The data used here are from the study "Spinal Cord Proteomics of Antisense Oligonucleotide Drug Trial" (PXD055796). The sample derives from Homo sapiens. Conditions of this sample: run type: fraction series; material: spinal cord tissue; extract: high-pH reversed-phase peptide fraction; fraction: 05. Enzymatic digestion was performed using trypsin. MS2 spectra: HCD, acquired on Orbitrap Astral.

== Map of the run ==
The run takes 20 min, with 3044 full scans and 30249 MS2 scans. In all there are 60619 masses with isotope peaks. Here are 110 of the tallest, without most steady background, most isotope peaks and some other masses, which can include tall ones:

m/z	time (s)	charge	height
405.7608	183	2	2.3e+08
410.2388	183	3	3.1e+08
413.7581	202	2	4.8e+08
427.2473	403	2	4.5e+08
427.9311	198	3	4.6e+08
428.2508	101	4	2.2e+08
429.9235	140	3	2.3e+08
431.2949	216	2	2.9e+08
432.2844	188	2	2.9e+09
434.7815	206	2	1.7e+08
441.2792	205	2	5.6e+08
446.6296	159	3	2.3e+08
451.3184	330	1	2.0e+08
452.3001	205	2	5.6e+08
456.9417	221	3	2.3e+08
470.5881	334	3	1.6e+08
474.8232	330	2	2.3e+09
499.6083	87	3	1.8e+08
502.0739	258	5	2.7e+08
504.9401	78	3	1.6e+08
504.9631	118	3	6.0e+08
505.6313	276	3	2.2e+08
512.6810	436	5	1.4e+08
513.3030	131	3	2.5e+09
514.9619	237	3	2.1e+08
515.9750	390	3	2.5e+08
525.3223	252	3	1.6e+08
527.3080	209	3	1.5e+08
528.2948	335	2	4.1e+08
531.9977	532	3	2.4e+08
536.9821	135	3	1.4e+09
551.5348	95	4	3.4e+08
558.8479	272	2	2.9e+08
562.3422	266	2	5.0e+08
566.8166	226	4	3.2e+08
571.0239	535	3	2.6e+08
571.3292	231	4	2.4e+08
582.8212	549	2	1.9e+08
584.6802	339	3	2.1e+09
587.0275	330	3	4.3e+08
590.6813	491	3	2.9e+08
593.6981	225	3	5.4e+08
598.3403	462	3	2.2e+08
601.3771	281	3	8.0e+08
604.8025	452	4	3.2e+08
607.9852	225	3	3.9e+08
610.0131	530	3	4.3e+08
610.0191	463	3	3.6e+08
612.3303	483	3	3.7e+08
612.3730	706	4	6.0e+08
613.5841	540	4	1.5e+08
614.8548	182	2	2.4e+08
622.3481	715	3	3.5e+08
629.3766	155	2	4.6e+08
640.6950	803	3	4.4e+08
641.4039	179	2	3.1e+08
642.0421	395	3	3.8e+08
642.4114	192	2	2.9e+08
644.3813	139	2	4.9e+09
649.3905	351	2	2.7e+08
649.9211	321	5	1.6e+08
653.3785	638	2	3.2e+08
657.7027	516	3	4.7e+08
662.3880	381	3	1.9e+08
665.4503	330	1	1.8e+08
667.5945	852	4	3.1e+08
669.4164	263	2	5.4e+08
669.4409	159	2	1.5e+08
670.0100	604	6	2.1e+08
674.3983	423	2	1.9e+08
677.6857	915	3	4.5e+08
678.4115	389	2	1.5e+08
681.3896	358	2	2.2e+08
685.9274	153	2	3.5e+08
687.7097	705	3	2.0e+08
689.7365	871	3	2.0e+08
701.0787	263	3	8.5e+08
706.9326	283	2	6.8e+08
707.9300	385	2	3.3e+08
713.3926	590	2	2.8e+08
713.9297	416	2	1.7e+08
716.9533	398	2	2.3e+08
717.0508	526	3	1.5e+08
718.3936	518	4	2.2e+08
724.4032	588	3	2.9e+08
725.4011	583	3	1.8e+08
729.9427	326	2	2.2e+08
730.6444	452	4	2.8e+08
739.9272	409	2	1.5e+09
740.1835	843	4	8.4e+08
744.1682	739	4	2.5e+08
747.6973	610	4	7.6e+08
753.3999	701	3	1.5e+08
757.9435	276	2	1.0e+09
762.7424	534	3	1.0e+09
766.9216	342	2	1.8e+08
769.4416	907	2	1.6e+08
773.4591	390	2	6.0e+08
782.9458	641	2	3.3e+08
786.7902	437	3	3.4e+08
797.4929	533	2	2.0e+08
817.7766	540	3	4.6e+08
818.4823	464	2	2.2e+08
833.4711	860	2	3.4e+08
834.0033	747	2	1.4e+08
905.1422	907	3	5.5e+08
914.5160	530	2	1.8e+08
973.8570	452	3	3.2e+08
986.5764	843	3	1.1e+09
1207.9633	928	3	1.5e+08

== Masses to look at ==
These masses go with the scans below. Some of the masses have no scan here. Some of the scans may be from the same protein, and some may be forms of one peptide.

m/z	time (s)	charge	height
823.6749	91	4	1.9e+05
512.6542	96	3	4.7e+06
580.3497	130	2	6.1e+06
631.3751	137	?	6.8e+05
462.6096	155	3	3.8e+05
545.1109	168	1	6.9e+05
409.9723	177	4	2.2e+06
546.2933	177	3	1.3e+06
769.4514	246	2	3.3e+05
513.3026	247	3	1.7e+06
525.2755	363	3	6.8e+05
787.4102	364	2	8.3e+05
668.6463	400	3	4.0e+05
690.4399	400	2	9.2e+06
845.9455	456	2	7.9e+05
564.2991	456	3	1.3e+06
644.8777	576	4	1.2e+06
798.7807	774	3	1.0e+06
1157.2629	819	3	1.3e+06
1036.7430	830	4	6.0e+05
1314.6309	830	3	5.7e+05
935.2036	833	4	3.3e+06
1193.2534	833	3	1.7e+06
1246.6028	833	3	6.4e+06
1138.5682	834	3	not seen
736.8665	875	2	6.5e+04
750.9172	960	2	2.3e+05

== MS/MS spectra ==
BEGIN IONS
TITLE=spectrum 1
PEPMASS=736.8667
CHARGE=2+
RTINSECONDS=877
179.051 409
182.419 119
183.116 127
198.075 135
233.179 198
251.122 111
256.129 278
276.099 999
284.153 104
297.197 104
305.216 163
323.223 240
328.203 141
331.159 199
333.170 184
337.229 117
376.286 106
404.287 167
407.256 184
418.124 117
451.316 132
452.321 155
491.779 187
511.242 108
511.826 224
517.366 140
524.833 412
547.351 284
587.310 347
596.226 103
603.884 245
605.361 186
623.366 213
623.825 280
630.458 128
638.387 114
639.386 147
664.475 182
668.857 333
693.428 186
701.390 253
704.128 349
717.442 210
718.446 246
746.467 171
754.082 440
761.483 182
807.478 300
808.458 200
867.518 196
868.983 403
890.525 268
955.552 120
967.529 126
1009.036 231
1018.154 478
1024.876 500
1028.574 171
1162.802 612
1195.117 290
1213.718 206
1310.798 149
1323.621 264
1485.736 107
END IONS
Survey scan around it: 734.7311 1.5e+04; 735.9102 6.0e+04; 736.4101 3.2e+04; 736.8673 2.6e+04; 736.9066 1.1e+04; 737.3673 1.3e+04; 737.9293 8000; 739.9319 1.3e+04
Match: [TMTpro]-VLIMEFC[Carbamidomethyl]PC[Carbamidomethyl]
Reliability: 0.99
Could also be: none close
Peak assignments: y2 = 276.10, y1 = 179.05, b5 = 890.53, b4 = 761.48, b1 = 404.29, whole tag = 305.22, b2 = 517.37, b3 = 630.46, a1 = 376.29

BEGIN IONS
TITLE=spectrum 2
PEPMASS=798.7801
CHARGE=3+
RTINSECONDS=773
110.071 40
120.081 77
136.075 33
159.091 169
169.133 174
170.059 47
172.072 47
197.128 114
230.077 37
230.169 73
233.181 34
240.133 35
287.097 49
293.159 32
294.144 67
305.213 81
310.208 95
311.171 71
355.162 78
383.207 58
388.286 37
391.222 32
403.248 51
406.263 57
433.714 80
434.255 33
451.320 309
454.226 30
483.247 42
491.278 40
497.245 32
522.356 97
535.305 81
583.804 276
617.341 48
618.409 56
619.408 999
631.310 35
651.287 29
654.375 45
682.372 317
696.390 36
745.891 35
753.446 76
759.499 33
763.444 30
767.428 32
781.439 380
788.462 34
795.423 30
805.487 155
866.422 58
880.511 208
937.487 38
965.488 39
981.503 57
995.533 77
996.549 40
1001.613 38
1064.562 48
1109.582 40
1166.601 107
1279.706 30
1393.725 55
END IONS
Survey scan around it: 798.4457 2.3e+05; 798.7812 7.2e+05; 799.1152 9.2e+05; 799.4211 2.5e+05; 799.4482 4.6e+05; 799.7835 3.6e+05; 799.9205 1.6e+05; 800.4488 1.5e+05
Match: [TMTpro]-TEFVVDNGLNPVWPAK[TMTpro]
Reliability: 0.99
Could also be: none close
Peak assignments: y3 = 619.41, b4 = 781.44, b3 = 682.37, y1 = 451.32, b5 = 880.51, internal PV-CO = 169.13, imm W = 159.09, y4 = 805.49, internal PV = 197.13, b8 = 1166.60, y2 = 522.36, y3^2+ = 310.21, b2 = 535.31, whole tag = 305.21, imm F = 120.08, b6 = 995.53, a4 = 753.45, internal NPV = 311.17, internal PVW = 383.21, b1 = 406.26, b10 = 1393.73, y4^2+ = 403.25, internal DNG = 287.10, internal NG = 172.07, a3 = 654.38, b7 = 1109.58, y6 = 1001.61, internal DN = 230.08, y4-NH3 = 788.46

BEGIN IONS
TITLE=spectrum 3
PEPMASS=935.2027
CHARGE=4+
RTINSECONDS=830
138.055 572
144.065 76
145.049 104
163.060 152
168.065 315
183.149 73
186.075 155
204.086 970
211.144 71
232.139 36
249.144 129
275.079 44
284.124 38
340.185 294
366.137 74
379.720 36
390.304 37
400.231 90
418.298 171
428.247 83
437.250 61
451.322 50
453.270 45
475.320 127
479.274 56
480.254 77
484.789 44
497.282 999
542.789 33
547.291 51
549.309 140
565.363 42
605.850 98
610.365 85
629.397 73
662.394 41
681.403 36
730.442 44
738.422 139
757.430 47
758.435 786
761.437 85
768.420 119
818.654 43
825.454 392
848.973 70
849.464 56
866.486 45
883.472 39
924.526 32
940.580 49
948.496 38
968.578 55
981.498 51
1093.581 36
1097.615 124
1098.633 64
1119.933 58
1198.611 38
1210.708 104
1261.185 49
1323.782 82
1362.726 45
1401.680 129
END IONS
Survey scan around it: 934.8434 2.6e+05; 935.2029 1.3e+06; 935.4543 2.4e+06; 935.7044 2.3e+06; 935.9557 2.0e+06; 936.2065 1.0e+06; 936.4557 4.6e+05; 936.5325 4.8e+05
Match: [TMTpro]-IGPGEPLELLC[Carbamidomethyl]N[Glycan:HexNAc2Hex5]VSGALPPAGR
Reliability: 0.90
Could also be: none close
Peak assignments: y5 = 497.28, HexNAc oxonium = 204.09, b5 = 758.44, HexNAc fragment oxonium = 138.06, y9 = 825.45, HexNAc-2H2O oxonium = 168.07, internal EPL = 340.19, b1 = 418.30, HexNAc-H2O oxonium = 186.08, y8 = 738.42, y5^2+ = 249.14, b2 = 475.32, b8 = 1097.62, b9 = 1210.71, y4 = 400.23, y6 = 610.37, b10 = 1323.78, y5-NH3 = 480.25, HexNAc fragment oxonium = 144.07, HexHexNAc oxonium = 366.14, internal PL-CO = 183.15, b4 = 629.40, internal PL = 211.14, b7 = 968.58, a7 = 940.58, Y0^2+ = 1261.19, internal PLEL = 453.27, Y1^2+ = 1362.73, a5 = 730.44, internal C[Carbamidomethyl]N = 275.08, internal PGE = 284.12, y12 = 1198.61, a1 = 390.30, y2 = 232.14, y7 = 681.40, y10 = 924.53

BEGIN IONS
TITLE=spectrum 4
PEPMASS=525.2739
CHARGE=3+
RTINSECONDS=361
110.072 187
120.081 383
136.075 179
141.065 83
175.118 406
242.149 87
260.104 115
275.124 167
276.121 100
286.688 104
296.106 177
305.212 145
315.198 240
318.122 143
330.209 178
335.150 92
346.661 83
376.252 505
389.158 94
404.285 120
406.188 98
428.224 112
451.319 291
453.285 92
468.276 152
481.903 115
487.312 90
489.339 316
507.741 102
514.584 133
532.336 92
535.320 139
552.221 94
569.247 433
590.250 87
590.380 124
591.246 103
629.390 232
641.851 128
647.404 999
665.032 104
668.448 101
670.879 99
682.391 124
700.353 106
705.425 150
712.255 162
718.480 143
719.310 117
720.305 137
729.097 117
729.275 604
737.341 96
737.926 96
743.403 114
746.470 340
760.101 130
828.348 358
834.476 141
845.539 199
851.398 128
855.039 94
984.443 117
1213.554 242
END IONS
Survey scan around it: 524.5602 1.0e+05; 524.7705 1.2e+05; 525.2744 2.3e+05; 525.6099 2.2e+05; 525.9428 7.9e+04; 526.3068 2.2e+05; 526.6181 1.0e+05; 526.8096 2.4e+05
Match: [TMTpro]-AITGVVC[Carbamidomethyl]YAC[Carbamidomethyl]R
Reliability: 0.99
Could also be: none close
Peak assignments: b4 = 647.40, y5 = 729.28, b1 = 376.25, y4 = 569.25, y1 = 175.12, y6 = 828.35, b5 = 746.47, b2 = 489.34, b4-H2O = 629.39, b6 = 845.54, imm Y = 136.08, y5-NH3 = 712.26, whole tag = 305.21, y2-NH3 = 318.12, a5 = 718.48, b3 = 590.38, y8 = 984.44, internal VC[Carbamidomethyl] = 260.10, y3 = 406.19, y4-NH3 = 552.22, y3-NH3 = 389.16, y2 = 335.15

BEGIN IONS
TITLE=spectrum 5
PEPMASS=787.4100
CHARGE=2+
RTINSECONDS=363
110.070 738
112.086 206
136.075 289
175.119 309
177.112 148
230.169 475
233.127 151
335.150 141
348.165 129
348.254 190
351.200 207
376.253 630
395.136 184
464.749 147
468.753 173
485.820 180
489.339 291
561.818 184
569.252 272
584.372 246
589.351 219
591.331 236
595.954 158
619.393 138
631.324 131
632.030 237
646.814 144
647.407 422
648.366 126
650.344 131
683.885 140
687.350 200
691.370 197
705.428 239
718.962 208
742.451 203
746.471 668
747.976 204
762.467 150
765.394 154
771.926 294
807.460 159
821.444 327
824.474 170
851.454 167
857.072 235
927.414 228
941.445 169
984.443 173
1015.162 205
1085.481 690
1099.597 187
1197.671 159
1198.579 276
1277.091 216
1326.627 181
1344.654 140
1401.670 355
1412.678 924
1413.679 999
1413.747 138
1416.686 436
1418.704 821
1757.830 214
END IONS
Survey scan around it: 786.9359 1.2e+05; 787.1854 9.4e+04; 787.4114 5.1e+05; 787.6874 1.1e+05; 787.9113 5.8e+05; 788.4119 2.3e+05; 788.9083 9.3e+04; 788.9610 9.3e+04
Same neutral mass as scan 4, at another charge and at about the same time. The peaks in common include scan 4's b1, b2, b4, b5, y1, y2, y4 and y8.
Match: [TMTpro]-AITGVVC[Carbamidomethyl]YAC[Carbamidomethyl]R
Reliability: 0.99
Could also be: none close
Peak assignments: y9 = 1085.48, b5 = 746.47, b1 = 376.25, b4 = 647.41, y1 = 175.12, b2 = 489.34, imm Y = 136.08, y10 = 1198.58, y4 = 569.25, y7 = 927.41, imm R-NH3 = 112.09, a1 = 348.25, y8 = 984.44, y2 = 335.15

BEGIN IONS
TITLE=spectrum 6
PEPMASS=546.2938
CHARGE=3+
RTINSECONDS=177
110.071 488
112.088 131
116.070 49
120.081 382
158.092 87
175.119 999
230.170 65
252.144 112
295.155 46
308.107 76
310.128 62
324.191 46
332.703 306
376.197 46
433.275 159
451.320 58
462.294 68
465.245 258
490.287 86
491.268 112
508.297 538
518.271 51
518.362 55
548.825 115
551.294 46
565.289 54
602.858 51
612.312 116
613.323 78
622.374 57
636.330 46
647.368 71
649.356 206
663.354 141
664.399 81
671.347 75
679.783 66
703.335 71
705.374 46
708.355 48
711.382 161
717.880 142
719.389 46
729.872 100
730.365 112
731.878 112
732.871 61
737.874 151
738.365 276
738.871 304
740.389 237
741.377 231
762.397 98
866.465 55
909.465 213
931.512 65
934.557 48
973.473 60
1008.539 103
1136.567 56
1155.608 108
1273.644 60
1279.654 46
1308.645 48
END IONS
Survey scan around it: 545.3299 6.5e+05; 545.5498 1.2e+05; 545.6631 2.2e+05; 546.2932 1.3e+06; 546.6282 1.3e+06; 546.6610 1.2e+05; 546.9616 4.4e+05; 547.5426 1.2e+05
Match: [TMTpro]-C[Carbamidomethyl]FVFDRPVHR
Reliability: 0.99
Could also be: none close
Peak assignments: y1 = 175.12, y4 = 508.30, imm H = 110.07, imm F = 120.08, y5^2+ = 332.70, b1 = 465.25, y7-NH3 = 909.47, b3 = 711.38, b8^2+ = 663.35, imm R-NH3 = 112.09, b2 = 612.31, y4-NH3 = 491.27, b9^2+ = 731.88, y9-NH3 = 1155.61, y8-NH3 = 1008.54, y6-NH3 = 762.40, y1-NH3 = 158.09, y4-H2O = 490.29, y5 = 664.40, y5-NH3 = 647.37, b5 = 973.47, b6^2+ = 565.29, internal VFDR = 518.27, y5-NH3^2+ = 324.19, y2-NH3 = 295.16

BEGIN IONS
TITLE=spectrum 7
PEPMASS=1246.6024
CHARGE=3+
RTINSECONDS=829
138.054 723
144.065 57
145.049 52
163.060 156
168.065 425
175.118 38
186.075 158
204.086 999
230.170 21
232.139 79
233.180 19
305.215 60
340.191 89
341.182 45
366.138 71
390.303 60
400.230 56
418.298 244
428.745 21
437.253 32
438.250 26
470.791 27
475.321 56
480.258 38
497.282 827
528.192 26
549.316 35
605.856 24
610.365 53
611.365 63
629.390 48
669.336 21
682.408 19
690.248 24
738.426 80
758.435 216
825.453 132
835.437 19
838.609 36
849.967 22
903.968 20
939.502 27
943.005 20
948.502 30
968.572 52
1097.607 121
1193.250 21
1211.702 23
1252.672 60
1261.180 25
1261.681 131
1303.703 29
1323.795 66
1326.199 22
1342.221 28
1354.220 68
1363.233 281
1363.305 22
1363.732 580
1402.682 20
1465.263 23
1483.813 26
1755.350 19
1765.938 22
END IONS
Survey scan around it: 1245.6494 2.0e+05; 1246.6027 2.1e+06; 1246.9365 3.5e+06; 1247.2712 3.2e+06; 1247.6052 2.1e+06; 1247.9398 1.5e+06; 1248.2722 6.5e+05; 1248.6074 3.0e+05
Match: not identified

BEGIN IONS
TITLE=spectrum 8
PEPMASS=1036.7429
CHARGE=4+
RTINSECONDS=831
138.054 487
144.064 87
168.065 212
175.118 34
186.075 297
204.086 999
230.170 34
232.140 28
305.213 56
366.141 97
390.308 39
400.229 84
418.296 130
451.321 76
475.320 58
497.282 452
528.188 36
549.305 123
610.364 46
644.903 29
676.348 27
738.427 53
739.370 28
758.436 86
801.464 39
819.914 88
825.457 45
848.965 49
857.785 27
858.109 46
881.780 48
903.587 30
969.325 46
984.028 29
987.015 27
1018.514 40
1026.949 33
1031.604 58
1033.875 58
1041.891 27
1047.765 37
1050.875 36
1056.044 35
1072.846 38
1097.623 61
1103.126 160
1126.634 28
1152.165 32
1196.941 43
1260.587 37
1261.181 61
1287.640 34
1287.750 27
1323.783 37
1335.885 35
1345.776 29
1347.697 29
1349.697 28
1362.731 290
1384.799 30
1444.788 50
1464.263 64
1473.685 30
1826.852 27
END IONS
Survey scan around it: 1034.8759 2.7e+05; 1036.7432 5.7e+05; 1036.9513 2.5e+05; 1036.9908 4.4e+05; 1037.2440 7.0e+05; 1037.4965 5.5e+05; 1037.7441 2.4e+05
Match: [TMTpro]-IGPGEPLELLC[Carbamidomethyl]N[Glycan:HexNAc4Hex5]VSGALPPAGR
Reliability: 0.90
Could also be: none close
Peak assignments: HexNAc oxonium = 204.09, HexNAc fragment oxonium = 138.05, y5 = 497.28, HexNAc-H2O oxonium = 186.08, Y1^2+ = 1362.73, HexNAc-2H2O oxonium = 168.07, b1 = 418.30, HexHexNAc oxonium = 366.14, HexNAc fragment oxonium = 144.06, b5 = 758.44, y4 = 400.23, Y2^2+ = 1464.26, Y0^2+ = 1261.18, b8 = 1097.62, b2 = 475.32, whole tag = 305.21, y8 = 738.43, y6 = 610.36, y9 = 825.46, a1 = 390.31, b10 = 1323.78, Hex2HexNAc oxonium = 528.19, y1 = 175.12, y2 = 232.14

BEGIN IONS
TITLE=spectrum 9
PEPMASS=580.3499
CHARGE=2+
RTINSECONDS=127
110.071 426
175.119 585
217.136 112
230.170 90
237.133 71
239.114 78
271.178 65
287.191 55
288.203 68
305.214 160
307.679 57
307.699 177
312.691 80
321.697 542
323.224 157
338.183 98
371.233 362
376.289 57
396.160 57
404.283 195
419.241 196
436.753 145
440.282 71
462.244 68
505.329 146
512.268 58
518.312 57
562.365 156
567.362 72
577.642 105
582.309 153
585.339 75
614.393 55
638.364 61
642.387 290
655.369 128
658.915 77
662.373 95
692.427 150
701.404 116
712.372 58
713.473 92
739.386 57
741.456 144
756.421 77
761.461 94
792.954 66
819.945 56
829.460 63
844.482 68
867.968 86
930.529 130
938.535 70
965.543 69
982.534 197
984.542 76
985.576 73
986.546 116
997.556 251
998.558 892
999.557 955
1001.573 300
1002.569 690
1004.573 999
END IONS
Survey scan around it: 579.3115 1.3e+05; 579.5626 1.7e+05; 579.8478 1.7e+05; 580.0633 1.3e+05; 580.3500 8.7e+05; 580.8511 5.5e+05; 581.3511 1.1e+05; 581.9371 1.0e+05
Match: [TMTpro]-VTHVMIR
Reliability: 0.99
Could also be: none close
Peak assignments: y1 = 175.12, imm H = 110.07, b4^2+ = 371.23, b3 = 642.39, y3 = 419.24, b1 = 404.28, whole tag = 305.21, b2 = 505.33, b5^2+ = 436.75, b4 = 741.46, y5 = 655.37, internal THV = 338.18, y6 = 756.42, b6 = 985.58, y2 = 288.20, y2-NH3 = 271.18, y6-NH3 = 739.39, y4 = 518.31, a1 = 376.29, a3 = 614.39

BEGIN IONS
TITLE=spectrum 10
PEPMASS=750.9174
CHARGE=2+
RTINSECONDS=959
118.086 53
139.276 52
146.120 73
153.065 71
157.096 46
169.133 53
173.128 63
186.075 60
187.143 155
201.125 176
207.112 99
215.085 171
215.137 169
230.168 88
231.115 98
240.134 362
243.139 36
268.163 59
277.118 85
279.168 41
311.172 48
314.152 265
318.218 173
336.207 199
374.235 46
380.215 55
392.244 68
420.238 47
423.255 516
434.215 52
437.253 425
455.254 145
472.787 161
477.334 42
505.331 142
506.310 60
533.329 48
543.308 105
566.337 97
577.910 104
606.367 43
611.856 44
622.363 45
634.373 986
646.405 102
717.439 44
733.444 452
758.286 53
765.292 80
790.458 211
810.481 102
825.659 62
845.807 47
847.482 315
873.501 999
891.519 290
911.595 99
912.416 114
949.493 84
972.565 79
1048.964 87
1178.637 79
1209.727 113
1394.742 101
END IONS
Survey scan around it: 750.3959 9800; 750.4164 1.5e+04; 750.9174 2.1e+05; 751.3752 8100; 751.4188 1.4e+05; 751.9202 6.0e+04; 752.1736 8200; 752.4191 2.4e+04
Match: [TMTpro]-SLEVGTVMTLF
Reliability: 0.99
Could also be: none close
Peak assignments: b6-H2O = 873.50, b3 = 634.37, b4 = 733.44, b6 = 891.52, b5 = 790.46, b2 = 505.33, b7-H2O = 972.57, b1 = 392.24, y3 = 380.22, a3 = 606.37, a2 = 477.33, y2 = 279.17

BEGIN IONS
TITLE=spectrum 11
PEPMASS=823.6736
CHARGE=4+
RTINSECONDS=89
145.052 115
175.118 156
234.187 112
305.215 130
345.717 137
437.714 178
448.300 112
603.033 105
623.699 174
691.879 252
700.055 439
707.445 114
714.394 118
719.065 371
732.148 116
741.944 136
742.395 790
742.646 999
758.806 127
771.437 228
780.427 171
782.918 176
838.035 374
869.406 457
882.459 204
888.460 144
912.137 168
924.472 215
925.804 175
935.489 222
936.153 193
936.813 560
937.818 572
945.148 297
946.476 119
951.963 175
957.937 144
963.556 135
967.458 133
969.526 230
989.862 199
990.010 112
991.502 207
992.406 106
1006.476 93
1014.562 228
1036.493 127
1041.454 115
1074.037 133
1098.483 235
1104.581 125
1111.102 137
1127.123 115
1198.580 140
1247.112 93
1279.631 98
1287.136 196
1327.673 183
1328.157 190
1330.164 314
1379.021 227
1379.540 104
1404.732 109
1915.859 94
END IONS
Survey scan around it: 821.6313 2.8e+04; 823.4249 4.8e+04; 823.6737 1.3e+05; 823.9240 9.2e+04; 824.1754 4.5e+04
Match: not identified

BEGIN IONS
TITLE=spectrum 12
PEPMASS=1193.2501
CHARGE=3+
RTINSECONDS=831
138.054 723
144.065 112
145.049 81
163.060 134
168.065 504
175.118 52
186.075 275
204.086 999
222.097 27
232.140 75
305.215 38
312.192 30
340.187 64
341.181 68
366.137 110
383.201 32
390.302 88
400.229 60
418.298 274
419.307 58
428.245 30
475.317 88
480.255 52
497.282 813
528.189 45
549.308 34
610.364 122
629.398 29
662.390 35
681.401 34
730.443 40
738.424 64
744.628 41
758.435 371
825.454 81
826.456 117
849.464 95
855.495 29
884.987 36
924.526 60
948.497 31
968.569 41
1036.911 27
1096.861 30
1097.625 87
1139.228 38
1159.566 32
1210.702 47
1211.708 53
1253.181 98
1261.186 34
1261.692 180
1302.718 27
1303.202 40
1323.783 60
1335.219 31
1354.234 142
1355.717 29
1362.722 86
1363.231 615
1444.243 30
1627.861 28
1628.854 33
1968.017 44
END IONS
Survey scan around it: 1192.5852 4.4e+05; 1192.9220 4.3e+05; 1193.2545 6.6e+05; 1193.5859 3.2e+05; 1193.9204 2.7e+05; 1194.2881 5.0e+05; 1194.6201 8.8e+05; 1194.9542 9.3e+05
Match: [TMTpro]-IGPGEPLELLC[Carbamidomethyl]N[Glycan:HexNAc2Hex4]VSGALPPAGR selected as M+2
Reliability: 0.90
Could also be: none close
Peak assignments: HexNAc oxonium = 204.09, y5 = 497.28, HexNAc fragment oxonium = 138.05, Y1^2+ isotope = 1363.23, HexNAc-2H2O oxonium = 168.07, b5 = 758.44, HexNAc-H2O oxonium = 186.08, b1 = 418.30, Y0^2+ isotope = 1261.69, y6 = 610.36, y9 isotope = 826.46, HexNAc fragment oxonium = 144.07, HexHexNAc oxonium = 366.14, b2 = 475.32, a1 = 390.30, b8 = 1097.63, Y1^2+ = 1362.72, y9 = 825.45, y2 = 232.14, internal EPL = 340.19, y8 = 738.42, b10 = 1323.78, y4 = 400.23, y10 = 924.53, b9 isotope = 1211.71, y5-NH3 = 480.26, y1 = 175.12, b9 = 1210.70, Hex2HexNAc oxonium = 528.19, b7 = 968.57, a5 = 730.44, whole tag = 305.22, y7 = 681.40, Y0^2+ = 1261.19, y4-NH3 = 383.20, b4 = 629.40, b6 = 855.50

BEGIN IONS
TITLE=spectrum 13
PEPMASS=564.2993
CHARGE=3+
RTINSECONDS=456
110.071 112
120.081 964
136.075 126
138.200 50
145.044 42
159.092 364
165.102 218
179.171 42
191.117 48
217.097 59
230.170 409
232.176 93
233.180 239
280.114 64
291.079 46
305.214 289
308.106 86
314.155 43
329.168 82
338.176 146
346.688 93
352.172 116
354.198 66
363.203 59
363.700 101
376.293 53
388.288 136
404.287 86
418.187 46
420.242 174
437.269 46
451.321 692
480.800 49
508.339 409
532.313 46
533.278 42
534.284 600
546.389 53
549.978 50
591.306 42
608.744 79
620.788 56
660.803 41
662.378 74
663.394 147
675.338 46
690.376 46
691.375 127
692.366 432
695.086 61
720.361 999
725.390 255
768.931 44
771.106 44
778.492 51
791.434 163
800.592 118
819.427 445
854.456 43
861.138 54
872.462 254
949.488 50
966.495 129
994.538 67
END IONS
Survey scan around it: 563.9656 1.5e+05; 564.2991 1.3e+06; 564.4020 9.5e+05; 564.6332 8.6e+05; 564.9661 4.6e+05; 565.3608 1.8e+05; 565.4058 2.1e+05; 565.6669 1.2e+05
Match: [TMTpro]-DNWVFC[Carbamidomethyl]GGK[TMTpro]
Reliability: 0.99
Could also be: none close
Peak assignments: b3 = 720.36, imm F = 120.08, y1 = 451.32, b2 = 534.28, b4 = 819.43, a3 = 692.37, y2 = 508.34, imm W = 159.09, whole tag = 305.21, y4 = 725.39, y5 = 872.46, b1 = 420.24, a4 = 791.43, b5 = 966.50, internal FC[Carbamidomethyl] = 308.11, y4^2+ = 363.20, b5-NH3 = 949.49

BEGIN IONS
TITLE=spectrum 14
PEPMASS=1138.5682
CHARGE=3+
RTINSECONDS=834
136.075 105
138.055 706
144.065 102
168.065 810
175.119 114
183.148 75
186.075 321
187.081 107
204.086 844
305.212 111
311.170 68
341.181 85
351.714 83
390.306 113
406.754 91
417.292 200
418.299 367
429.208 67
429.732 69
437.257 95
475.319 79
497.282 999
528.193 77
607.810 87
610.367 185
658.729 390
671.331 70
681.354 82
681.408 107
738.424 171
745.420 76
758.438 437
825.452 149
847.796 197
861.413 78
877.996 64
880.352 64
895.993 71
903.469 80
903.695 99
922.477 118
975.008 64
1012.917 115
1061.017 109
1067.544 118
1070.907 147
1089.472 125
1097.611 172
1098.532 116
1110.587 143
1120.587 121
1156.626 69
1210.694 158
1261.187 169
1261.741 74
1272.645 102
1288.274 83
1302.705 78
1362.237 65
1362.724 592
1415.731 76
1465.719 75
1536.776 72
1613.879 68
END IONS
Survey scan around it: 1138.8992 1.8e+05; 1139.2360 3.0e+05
Match: [TMTpro]-IGPGEPLELLC[Carbamidomethyl]N[Glycan:HexNAc2Hex3]VSGALPPAGR
Reliability: 0.90
Could also be: none close
Peak assignments: y5 = 497.28, HexNAc oxonium = 204.09, HexNAc-2H2O oxonium = 168.07, HexNAc fragment oxonium = 138.06, Y1^2+ = 1362.72, b5 = 758.44, b1 = 418.30, HexNAc-H2O oxonium = 186.08, y6 = 610.37, b8 = 1097.61, y8 = 738.42, Y0^2+ = 1261.19, b9 = 1210.69, y9 = 825.45, y1 = 175.12, a1 = 390.31, whole tag = 305.21, y7 = 681.41, HexNAc fragment oxonium = 144.07, b2 = 475.32, Hex2HexNAc oxonium = 528.19, y15-NH3 = 1536.78

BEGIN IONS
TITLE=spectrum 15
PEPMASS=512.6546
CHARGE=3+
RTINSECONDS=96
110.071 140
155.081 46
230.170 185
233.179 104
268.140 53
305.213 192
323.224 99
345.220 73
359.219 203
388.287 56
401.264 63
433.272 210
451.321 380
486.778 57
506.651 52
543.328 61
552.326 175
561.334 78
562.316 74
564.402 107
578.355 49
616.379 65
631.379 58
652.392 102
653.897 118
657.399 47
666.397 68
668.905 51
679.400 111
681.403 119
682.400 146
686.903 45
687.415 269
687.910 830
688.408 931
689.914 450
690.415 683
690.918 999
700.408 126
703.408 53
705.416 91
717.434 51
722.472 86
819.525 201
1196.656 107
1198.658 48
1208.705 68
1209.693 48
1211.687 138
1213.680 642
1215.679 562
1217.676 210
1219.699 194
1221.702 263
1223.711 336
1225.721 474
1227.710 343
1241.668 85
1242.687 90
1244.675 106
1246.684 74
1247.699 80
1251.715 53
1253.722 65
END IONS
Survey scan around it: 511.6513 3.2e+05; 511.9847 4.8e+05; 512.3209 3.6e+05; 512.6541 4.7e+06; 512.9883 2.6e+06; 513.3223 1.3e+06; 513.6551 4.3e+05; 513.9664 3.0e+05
Match: [TMTpro]-QQRPGTIK[TMTpro]
Reliability: 0.90
Could also be: none close
Peak assignments: y1 = 451.32, b1 = 433.27, b3^2+ = 359.22, y5 = 819.53, whole tag = 305.21, b3-NH3 = 700.41, y2 = 564.40, y4 = 722.47, b2 = 561.33, y5-H2O^2+ = 401.26, b7^2+ = 543.33, b6^2+ = 486.78, prec-H2O^3+ = 506.65, b3 = 717.43

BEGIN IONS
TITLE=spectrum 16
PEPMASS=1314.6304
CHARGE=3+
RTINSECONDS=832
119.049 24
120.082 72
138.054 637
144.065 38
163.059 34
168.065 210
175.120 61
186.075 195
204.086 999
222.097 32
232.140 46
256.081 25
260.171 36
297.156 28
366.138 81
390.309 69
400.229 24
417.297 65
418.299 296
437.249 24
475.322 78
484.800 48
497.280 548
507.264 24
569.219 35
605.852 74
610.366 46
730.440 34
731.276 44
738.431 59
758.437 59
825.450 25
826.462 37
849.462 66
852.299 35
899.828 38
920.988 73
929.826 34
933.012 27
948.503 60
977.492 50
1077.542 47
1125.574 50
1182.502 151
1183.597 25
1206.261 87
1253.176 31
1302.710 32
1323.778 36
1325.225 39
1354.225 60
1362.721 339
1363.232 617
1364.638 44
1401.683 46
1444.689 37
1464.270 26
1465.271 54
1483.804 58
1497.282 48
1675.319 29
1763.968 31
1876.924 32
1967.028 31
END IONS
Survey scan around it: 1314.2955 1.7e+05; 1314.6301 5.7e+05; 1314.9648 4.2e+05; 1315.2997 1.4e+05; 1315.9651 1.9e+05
Match: [TMTpro]-IGPGEPLELLC[Carbamidomethyl]N[Glycan:HexNAc3Hex5]VSGALPPAGR selected as M+1
Reliability: 0.90
Could also be: none close
Peak assignments: HexNAc oxonium = 204.09, HexNAc fragment oxonium = 138.05, Y1^2+ isotope = 1363.23, y5 = 497.28, Y1^2+ = 1362.72, b1 = 418.30, HexNAc-2H2O oxonium = 168.07, HexNAc-H2O oxonium = 186.08, HexHexNAc oxonium = 366.14, b2 = 475.32, a1 = 390.31, y1 = 175.12, b5 = 758.44, y8 = 738.43, b11 = 1483.80, y2 = 232.14, y6 = 610.37, HexNAc fragment oxonium = 144.07, b10 = 1323.78, a5 = 730.44, y17 = 1763.97, Y2^2+ = 1464.27, y9 = 825.45, y4 = 400.23

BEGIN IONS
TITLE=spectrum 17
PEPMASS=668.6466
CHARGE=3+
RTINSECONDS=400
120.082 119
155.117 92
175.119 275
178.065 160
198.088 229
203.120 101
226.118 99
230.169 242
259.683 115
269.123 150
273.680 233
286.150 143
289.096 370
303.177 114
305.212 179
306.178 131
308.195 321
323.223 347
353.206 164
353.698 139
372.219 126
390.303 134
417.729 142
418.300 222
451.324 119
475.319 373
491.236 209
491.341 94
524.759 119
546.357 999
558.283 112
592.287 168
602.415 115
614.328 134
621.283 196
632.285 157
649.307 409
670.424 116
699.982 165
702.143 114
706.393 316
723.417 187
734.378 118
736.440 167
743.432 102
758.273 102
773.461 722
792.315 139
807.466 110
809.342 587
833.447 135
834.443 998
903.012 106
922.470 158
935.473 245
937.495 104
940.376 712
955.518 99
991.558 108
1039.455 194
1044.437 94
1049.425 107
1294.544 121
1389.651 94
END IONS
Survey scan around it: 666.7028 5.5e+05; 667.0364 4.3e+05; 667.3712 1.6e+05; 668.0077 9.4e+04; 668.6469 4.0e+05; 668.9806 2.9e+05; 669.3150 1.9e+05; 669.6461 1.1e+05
Match: [TMTpro]-LGAC[Carbamidomethyl]QMVMC[Carbamidomethyl]GTGMQR
Reliability: 0.99
Could also be: none close
Peak assignments: b3 = 546.36, b5 = 834.44, y8 = 940.38, y7 = 809.34, y6 = 649.31, b2 = 475.32, internal C[Carbamidomethyl]Q = 289.10, b4 = 706.39, y1 = 175.12, b1 = 418.30, y4 = 491.24, y9 = 1039.46, whole tag = 305.21, y5 = 592.29, y6-NH3 = 632.29, y2-NH3 = 286.15, y7-NH3 = 792.32, a1 = 390.30, y2 = 303.18

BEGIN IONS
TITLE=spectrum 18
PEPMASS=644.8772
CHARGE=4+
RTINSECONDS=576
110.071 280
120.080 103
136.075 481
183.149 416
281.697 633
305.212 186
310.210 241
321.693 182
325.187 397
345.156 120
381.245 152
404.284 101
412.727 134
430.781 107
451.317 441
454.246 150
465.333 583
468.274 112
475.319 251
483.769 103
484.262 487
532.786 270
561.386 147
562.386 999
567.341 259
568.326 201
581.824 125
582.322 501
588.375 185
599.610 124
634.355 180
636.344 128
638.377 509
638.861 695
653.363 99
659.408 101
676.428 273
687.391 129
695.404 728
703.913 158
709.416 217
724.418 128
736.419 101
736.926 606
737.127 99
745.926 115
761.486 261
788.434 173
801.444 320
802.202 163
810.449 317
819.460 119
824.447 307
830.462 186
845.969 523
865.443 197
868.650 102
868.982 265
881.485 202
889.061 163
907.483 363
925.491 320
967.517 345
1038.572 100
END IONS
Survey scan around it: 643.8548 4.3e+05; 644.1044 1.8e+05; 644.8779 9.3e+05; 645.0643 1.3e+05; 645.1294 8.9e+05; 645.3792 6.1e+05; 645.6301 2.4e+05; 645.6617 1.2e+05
Match: [TMTpro]-VAPEEHPILLTEAPLNPK[TMTpro]
Reliability: 0.55
Could also be: none close
Peak assignments: b6^2+ = 484.26, y1 = 451.32, b6 = 967.52, imm H = 110.07, b7^2+ = 532.79, b2 = 475.32, b5 = 830.46, whole tag = 305.21, b1 = 404.28

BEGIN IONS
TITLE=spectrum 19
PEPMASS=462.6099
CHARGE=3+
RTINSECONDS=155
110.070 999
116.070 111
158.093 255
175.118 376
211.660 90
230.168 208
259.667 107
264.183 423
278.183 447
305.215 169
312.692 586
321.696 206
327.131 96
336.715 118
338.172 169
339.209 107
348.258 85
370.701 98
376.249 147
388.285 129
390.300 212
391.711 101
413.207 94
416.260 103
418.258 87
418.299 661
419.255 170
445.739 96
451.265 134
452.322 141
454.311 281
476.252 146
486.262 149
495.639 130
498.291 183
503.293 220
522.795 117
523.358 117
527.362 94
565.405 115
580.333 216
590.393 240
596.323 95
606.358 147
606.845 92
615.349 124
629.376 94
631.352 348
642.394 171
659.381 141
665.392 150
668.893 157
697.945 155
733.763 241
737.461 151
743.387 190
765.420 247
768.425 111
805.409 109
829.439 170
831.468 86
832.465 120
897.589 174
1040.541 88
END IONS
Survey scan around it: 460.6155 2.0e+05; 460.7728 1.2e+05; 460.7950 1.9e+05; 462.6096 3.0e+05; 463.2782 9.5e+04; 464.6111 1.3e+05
Match: [TMTpro]-LHSLQSQLR
Reliability: 0.99
Could also be: none close
Peak assignments: imm H = 110.07, b1 = 418.30, b3-H2O^2+ = 312.69, b2^2+ = 278.18, y1 = 175.12, y5 = 631.35, y1-NH3 = 158.09, y4 = 503.29, a1 = 390.30, b3^2+ = 321.70, b3 = 642.39, whole tag = 305.22, b4-H2O = 737.46, y4-NH3 = 486.26, b8^2+ = 606.36, y8-NH3^2+ = 476.25, y3 = 416.26, a2 = 527.36, y7 = 831.47

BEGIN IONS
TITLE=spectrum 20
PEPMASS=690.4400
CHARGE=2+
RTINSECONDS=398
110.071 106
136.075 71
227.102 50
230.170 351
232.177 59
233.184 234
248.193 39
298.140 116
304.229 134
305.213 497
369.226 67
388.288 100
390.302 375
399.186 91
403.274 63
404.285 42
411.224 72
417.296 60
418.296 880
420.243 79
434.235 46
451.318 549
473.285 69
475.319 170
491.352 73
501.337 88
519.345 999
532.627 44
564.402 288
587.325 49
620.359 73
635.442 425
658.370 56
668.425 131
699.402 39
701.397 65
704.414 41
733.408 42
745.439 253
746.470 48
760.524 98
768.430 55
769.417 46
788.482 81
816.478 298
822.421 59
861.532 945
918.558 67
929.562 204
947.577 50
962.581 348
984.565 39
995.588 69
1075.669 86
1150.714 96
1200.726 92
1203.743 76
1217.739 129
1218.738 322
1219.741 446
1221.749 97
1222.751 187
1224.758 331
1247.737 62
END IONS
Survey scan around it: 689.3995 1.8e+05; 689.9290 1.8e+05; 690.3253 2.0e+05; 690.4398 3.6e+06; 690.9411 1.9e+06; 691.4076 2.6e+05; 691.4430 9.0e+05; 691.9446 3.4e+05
Match: [TMTpro]-LTPEALK[TMTpro]
Reliability: 0.90
Could also be: none close
Peak assignments: b2 = 519.35, y5 = 861.53, b1 = 418.30, y1 = 451.32, whole tag = 305.21, y3 = 635.44, a1 = 390.30, y6 = 962.58, b5 = 816.48, y2 = 564.40, b4 = 745.44, b6 = 929.56, internal PEA = 298.14, internal TPEA = 399.19, b2-H2O = 501.34, a5 = 788.48, a2 = 491.35, internal PEAL = 411.22, y6-NH3^2+ = 473.29, internal PE = 227.10, y4-H2O = 746.47

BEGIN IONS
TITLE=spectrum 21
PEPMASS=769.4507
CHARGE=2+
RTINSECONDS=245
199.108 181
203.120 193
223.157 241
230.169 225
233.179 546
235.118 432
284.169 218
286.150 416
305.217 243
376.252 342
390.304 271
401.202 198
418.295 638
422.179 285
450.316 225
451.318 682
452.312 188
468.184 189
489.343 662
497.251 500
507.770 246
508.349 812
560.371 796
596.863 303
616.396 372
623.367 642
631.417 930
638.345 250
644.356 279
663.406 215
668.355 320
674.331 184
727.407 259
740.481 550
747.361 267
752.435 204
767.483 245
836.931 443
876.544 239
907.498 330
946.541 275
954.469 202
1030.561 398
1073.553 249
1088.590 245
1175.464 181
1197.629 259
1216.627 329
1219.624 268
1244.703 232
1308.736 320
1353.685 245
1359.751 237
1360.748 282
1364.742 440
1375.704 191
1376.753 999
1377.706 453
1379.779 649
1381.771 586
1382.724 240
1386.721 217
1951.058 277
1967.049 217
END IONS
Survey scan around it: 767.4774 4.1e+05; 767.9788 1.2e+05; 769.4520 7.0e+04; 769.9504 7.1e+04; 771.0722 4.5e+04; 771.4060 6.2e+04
Match: [TMTpro]-LAAAHFDGK[TMTpro]
Reliability: 0.99
Could also be: none close
Peak assignments: b4 = 631.42, y2 = 508.35, b3 = 560.37, y1 = 451.32, b2 = 489.34, y3 = 623.37, b1 = 418.30, b7 = 1030.56, y5 = 907.50, a1 = 390.30, y4-H2O = 752.44

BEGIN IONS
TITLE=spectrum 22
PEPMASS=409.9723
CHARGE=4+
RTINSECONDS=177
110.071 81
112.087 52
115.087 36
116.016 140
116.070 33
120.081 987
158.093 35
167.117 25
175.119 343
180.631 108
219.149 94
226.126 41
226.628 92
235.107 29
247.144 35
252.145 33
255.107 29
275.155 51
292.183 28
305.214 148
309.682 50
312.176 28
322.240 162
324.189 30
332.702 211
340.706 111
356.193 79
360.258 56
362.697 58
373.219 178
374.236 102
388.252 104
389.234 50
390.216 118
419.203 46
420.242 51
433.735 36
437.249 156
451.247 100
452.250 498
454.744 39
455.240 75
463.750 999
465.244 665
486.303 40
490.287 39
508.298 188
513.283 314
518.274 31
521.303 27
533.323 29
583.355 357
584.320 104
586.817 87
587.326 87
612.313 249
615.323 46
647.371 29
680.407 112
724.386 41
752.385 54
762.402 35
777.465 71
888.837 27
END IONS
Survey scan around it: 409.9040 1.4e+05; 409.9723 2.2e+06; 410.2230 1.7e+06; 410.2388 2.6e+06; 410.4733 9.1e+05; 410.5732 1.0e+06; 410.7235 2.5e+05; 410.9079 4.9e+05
Same neutral mass as scan 6, in a different charge state and at about the same time. Shared peaks include scan 6's b1, b2, y1, y4 and y5^2+.
Match: [TMTpro]-C[Carbamidomethyl]FVFDRPVHR
Reliability: 0.99
Could also be: none close
Peak assignments: y7^2+ = 463.75, imm F = 120.08, b1 = 465.24, y1 = 175.12, y8^2+ = 513.28, b2 = 612.31, y5^2+ = 332.70, y4 = 508.30, a1 = 437.25, whole tag = 305.21, y6^2+ = 390.22, a2 = 584.32, internal FV-CO = 219.15, y9^2+ = 586.82, imm H = 110.07, y7-NH3^2+ = 455.24, imm R-NH3 = 112.09, internal FDR = 419.20, y4-H2O = 490.29, y7-H2O^2+ = 454.74, y6-NH3 = 762.40, internal FV = 247.14, y1-NH3 = 158.09, internal VFDR = 518.27, y5-NH3^2+ = 324.19, y5-NH3 = 647.37, y2 = 312.18
Probable second peptide in the scan: [TMTpro]-M[Oxidation]PPPLPTR (3+), giving y3 = 373.22, y4 = 486.30, y5 = 583.36, y6 = 680.41, y7 = 777.47

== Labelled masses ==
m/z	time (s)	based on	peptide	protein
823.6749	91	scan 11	unknown	-
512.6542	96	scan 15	[TMTpro]-QQRPGTIK[TMTpro]	UBASH3B
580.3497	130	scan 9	[TMTpro]-VTHVMIR	PTPN11
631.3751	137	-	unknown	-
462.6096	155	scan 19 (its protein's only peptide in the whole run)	[TMTpro]-LHSLQSQLR	UNKL (or a close relative) (rests on one peptide)
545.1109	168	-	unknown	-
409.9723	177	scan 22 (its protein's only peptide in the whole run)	[TMTpro]-C[Carbamidomethyl]FVFDRPVHR	GBP1 (rests on one peptide)
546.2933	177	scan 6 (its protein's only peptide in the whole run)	[TMTpro]-C[Carbamidomethyl]FVFDRPVHR	GBP1 (rests on one peptide)
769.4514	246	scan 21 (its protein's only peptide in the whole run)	[TMTpro]-LAAAHFDGK[TMTpro]	NMRAL1 (rests on one peptide)
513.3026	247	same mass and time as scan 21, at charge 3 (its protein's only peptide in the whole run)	[TMTpro]-LAAAHFDGK[TMTpro]	NMRAL1 (rests on one peptide)
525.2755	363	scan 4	[TMTpro]-AITGVVC[Carbamidomethyl]YAC[Carbamidomethyl]R	TBK1
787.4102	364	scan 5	[TMTpro]-AITGVVC[Carbamidomethyl]YAC[Carbamidomethyl]R	TBK1
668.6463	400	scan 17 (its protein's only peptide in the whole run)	[TMTpro]-LGAC[Carbamidomethyl]QMVMC[Carbamidomethyl]GTGMQR	PREX1 (rests on one peptide)
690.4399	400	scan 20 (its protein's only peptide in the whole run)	[TMTpro]-LTPEALK[TMTpro]	ARPIN (or a close relative) (rests on one peptide)
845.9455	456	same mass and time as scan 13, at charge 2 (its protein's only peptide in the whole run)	[TMTpro]-DNWVFC[Carbamidomethyl]GGK[TMTpro]	FAM3C (rests on one peptide)
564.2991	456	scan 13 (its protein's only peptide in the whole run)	[TMTpro]-DNWVFC[Carbamidomethyl]GGK[TMTpro]	FAM3C (rests on one peptide)
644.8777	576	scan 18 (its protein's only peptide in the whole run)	[TMTpro]-VAPEEHPILLTEAPLNPK[TMTpro] (uncertain)	POTEE (or a close relative), if the peptide is right (rests on one peptide)
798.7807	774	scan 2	[TMTpro]-TEFVVDNGLNPVWPAK[TMTpro]	PLCG1
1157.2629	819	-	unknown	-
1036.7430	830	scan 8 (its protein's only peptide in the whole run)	[TMTpro]-IGPGEPLELLC[Carbamidomethyl]N[Glycan:HexNAc4Hex5]VSGALPPAGR	IGSF8 (rests on one peptide)
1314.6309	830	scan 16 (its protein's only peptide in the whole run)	[TMTpro]-IGPGEPLELLC[Carbamidomethyl]N[Glycan:HexNAc3Hex5]VSGALPPAGR selected as M+1	IGSF8 (rests on one peptide)
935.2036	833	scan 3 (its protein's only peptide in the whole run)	[TMTpro]-IGPGEPLELLC[Carbamidomethyl]N[Glycan:HexNAc2Hex5]VSGALPPAGR	IGSF8 (rests on one peptide)
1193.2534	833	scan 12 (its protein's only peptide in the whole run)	[TMTpro]-IGPGEPLELLC[Carbamidomethyl]N[Glycan:HexNAc2Hex4]VSGALPPAGR selected as M+2	IGSF8 (rests on one peptide)
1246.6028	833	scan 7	unknown	-
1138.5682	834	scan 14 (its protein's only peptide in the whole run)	[TMTpro]-IGPGEPLELLC[Carbamidomethyl]N[Glycan:HexNAc2Hex3]VSGALPPAGR	IGSF8 (rests on one peptide)
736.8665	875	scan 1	[TMTpro]-VLIMEFC[Carbamidomethyl]PC[Carbamidomethyl]	TBK1
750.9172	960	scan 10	[TMTpro]-SLEVGTVMTLF	PLCG1

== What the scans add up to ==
- Scans 1, 4 and 5: 2 peptides of Serine/threonine-protein kinase TBK1 (TBK1, Q9UHD2). These scans cover residues 83-91 and 417-427 of its 729 residues.
- Scans 2 and 10: 2 peptides of 1-phosphatidylinositol 4,5-bisphosphate phosphodiesterase gamma-1 (PLCG1, P19174). These scans cover residues 28-38 and 1128-1143 of its 1290 residues.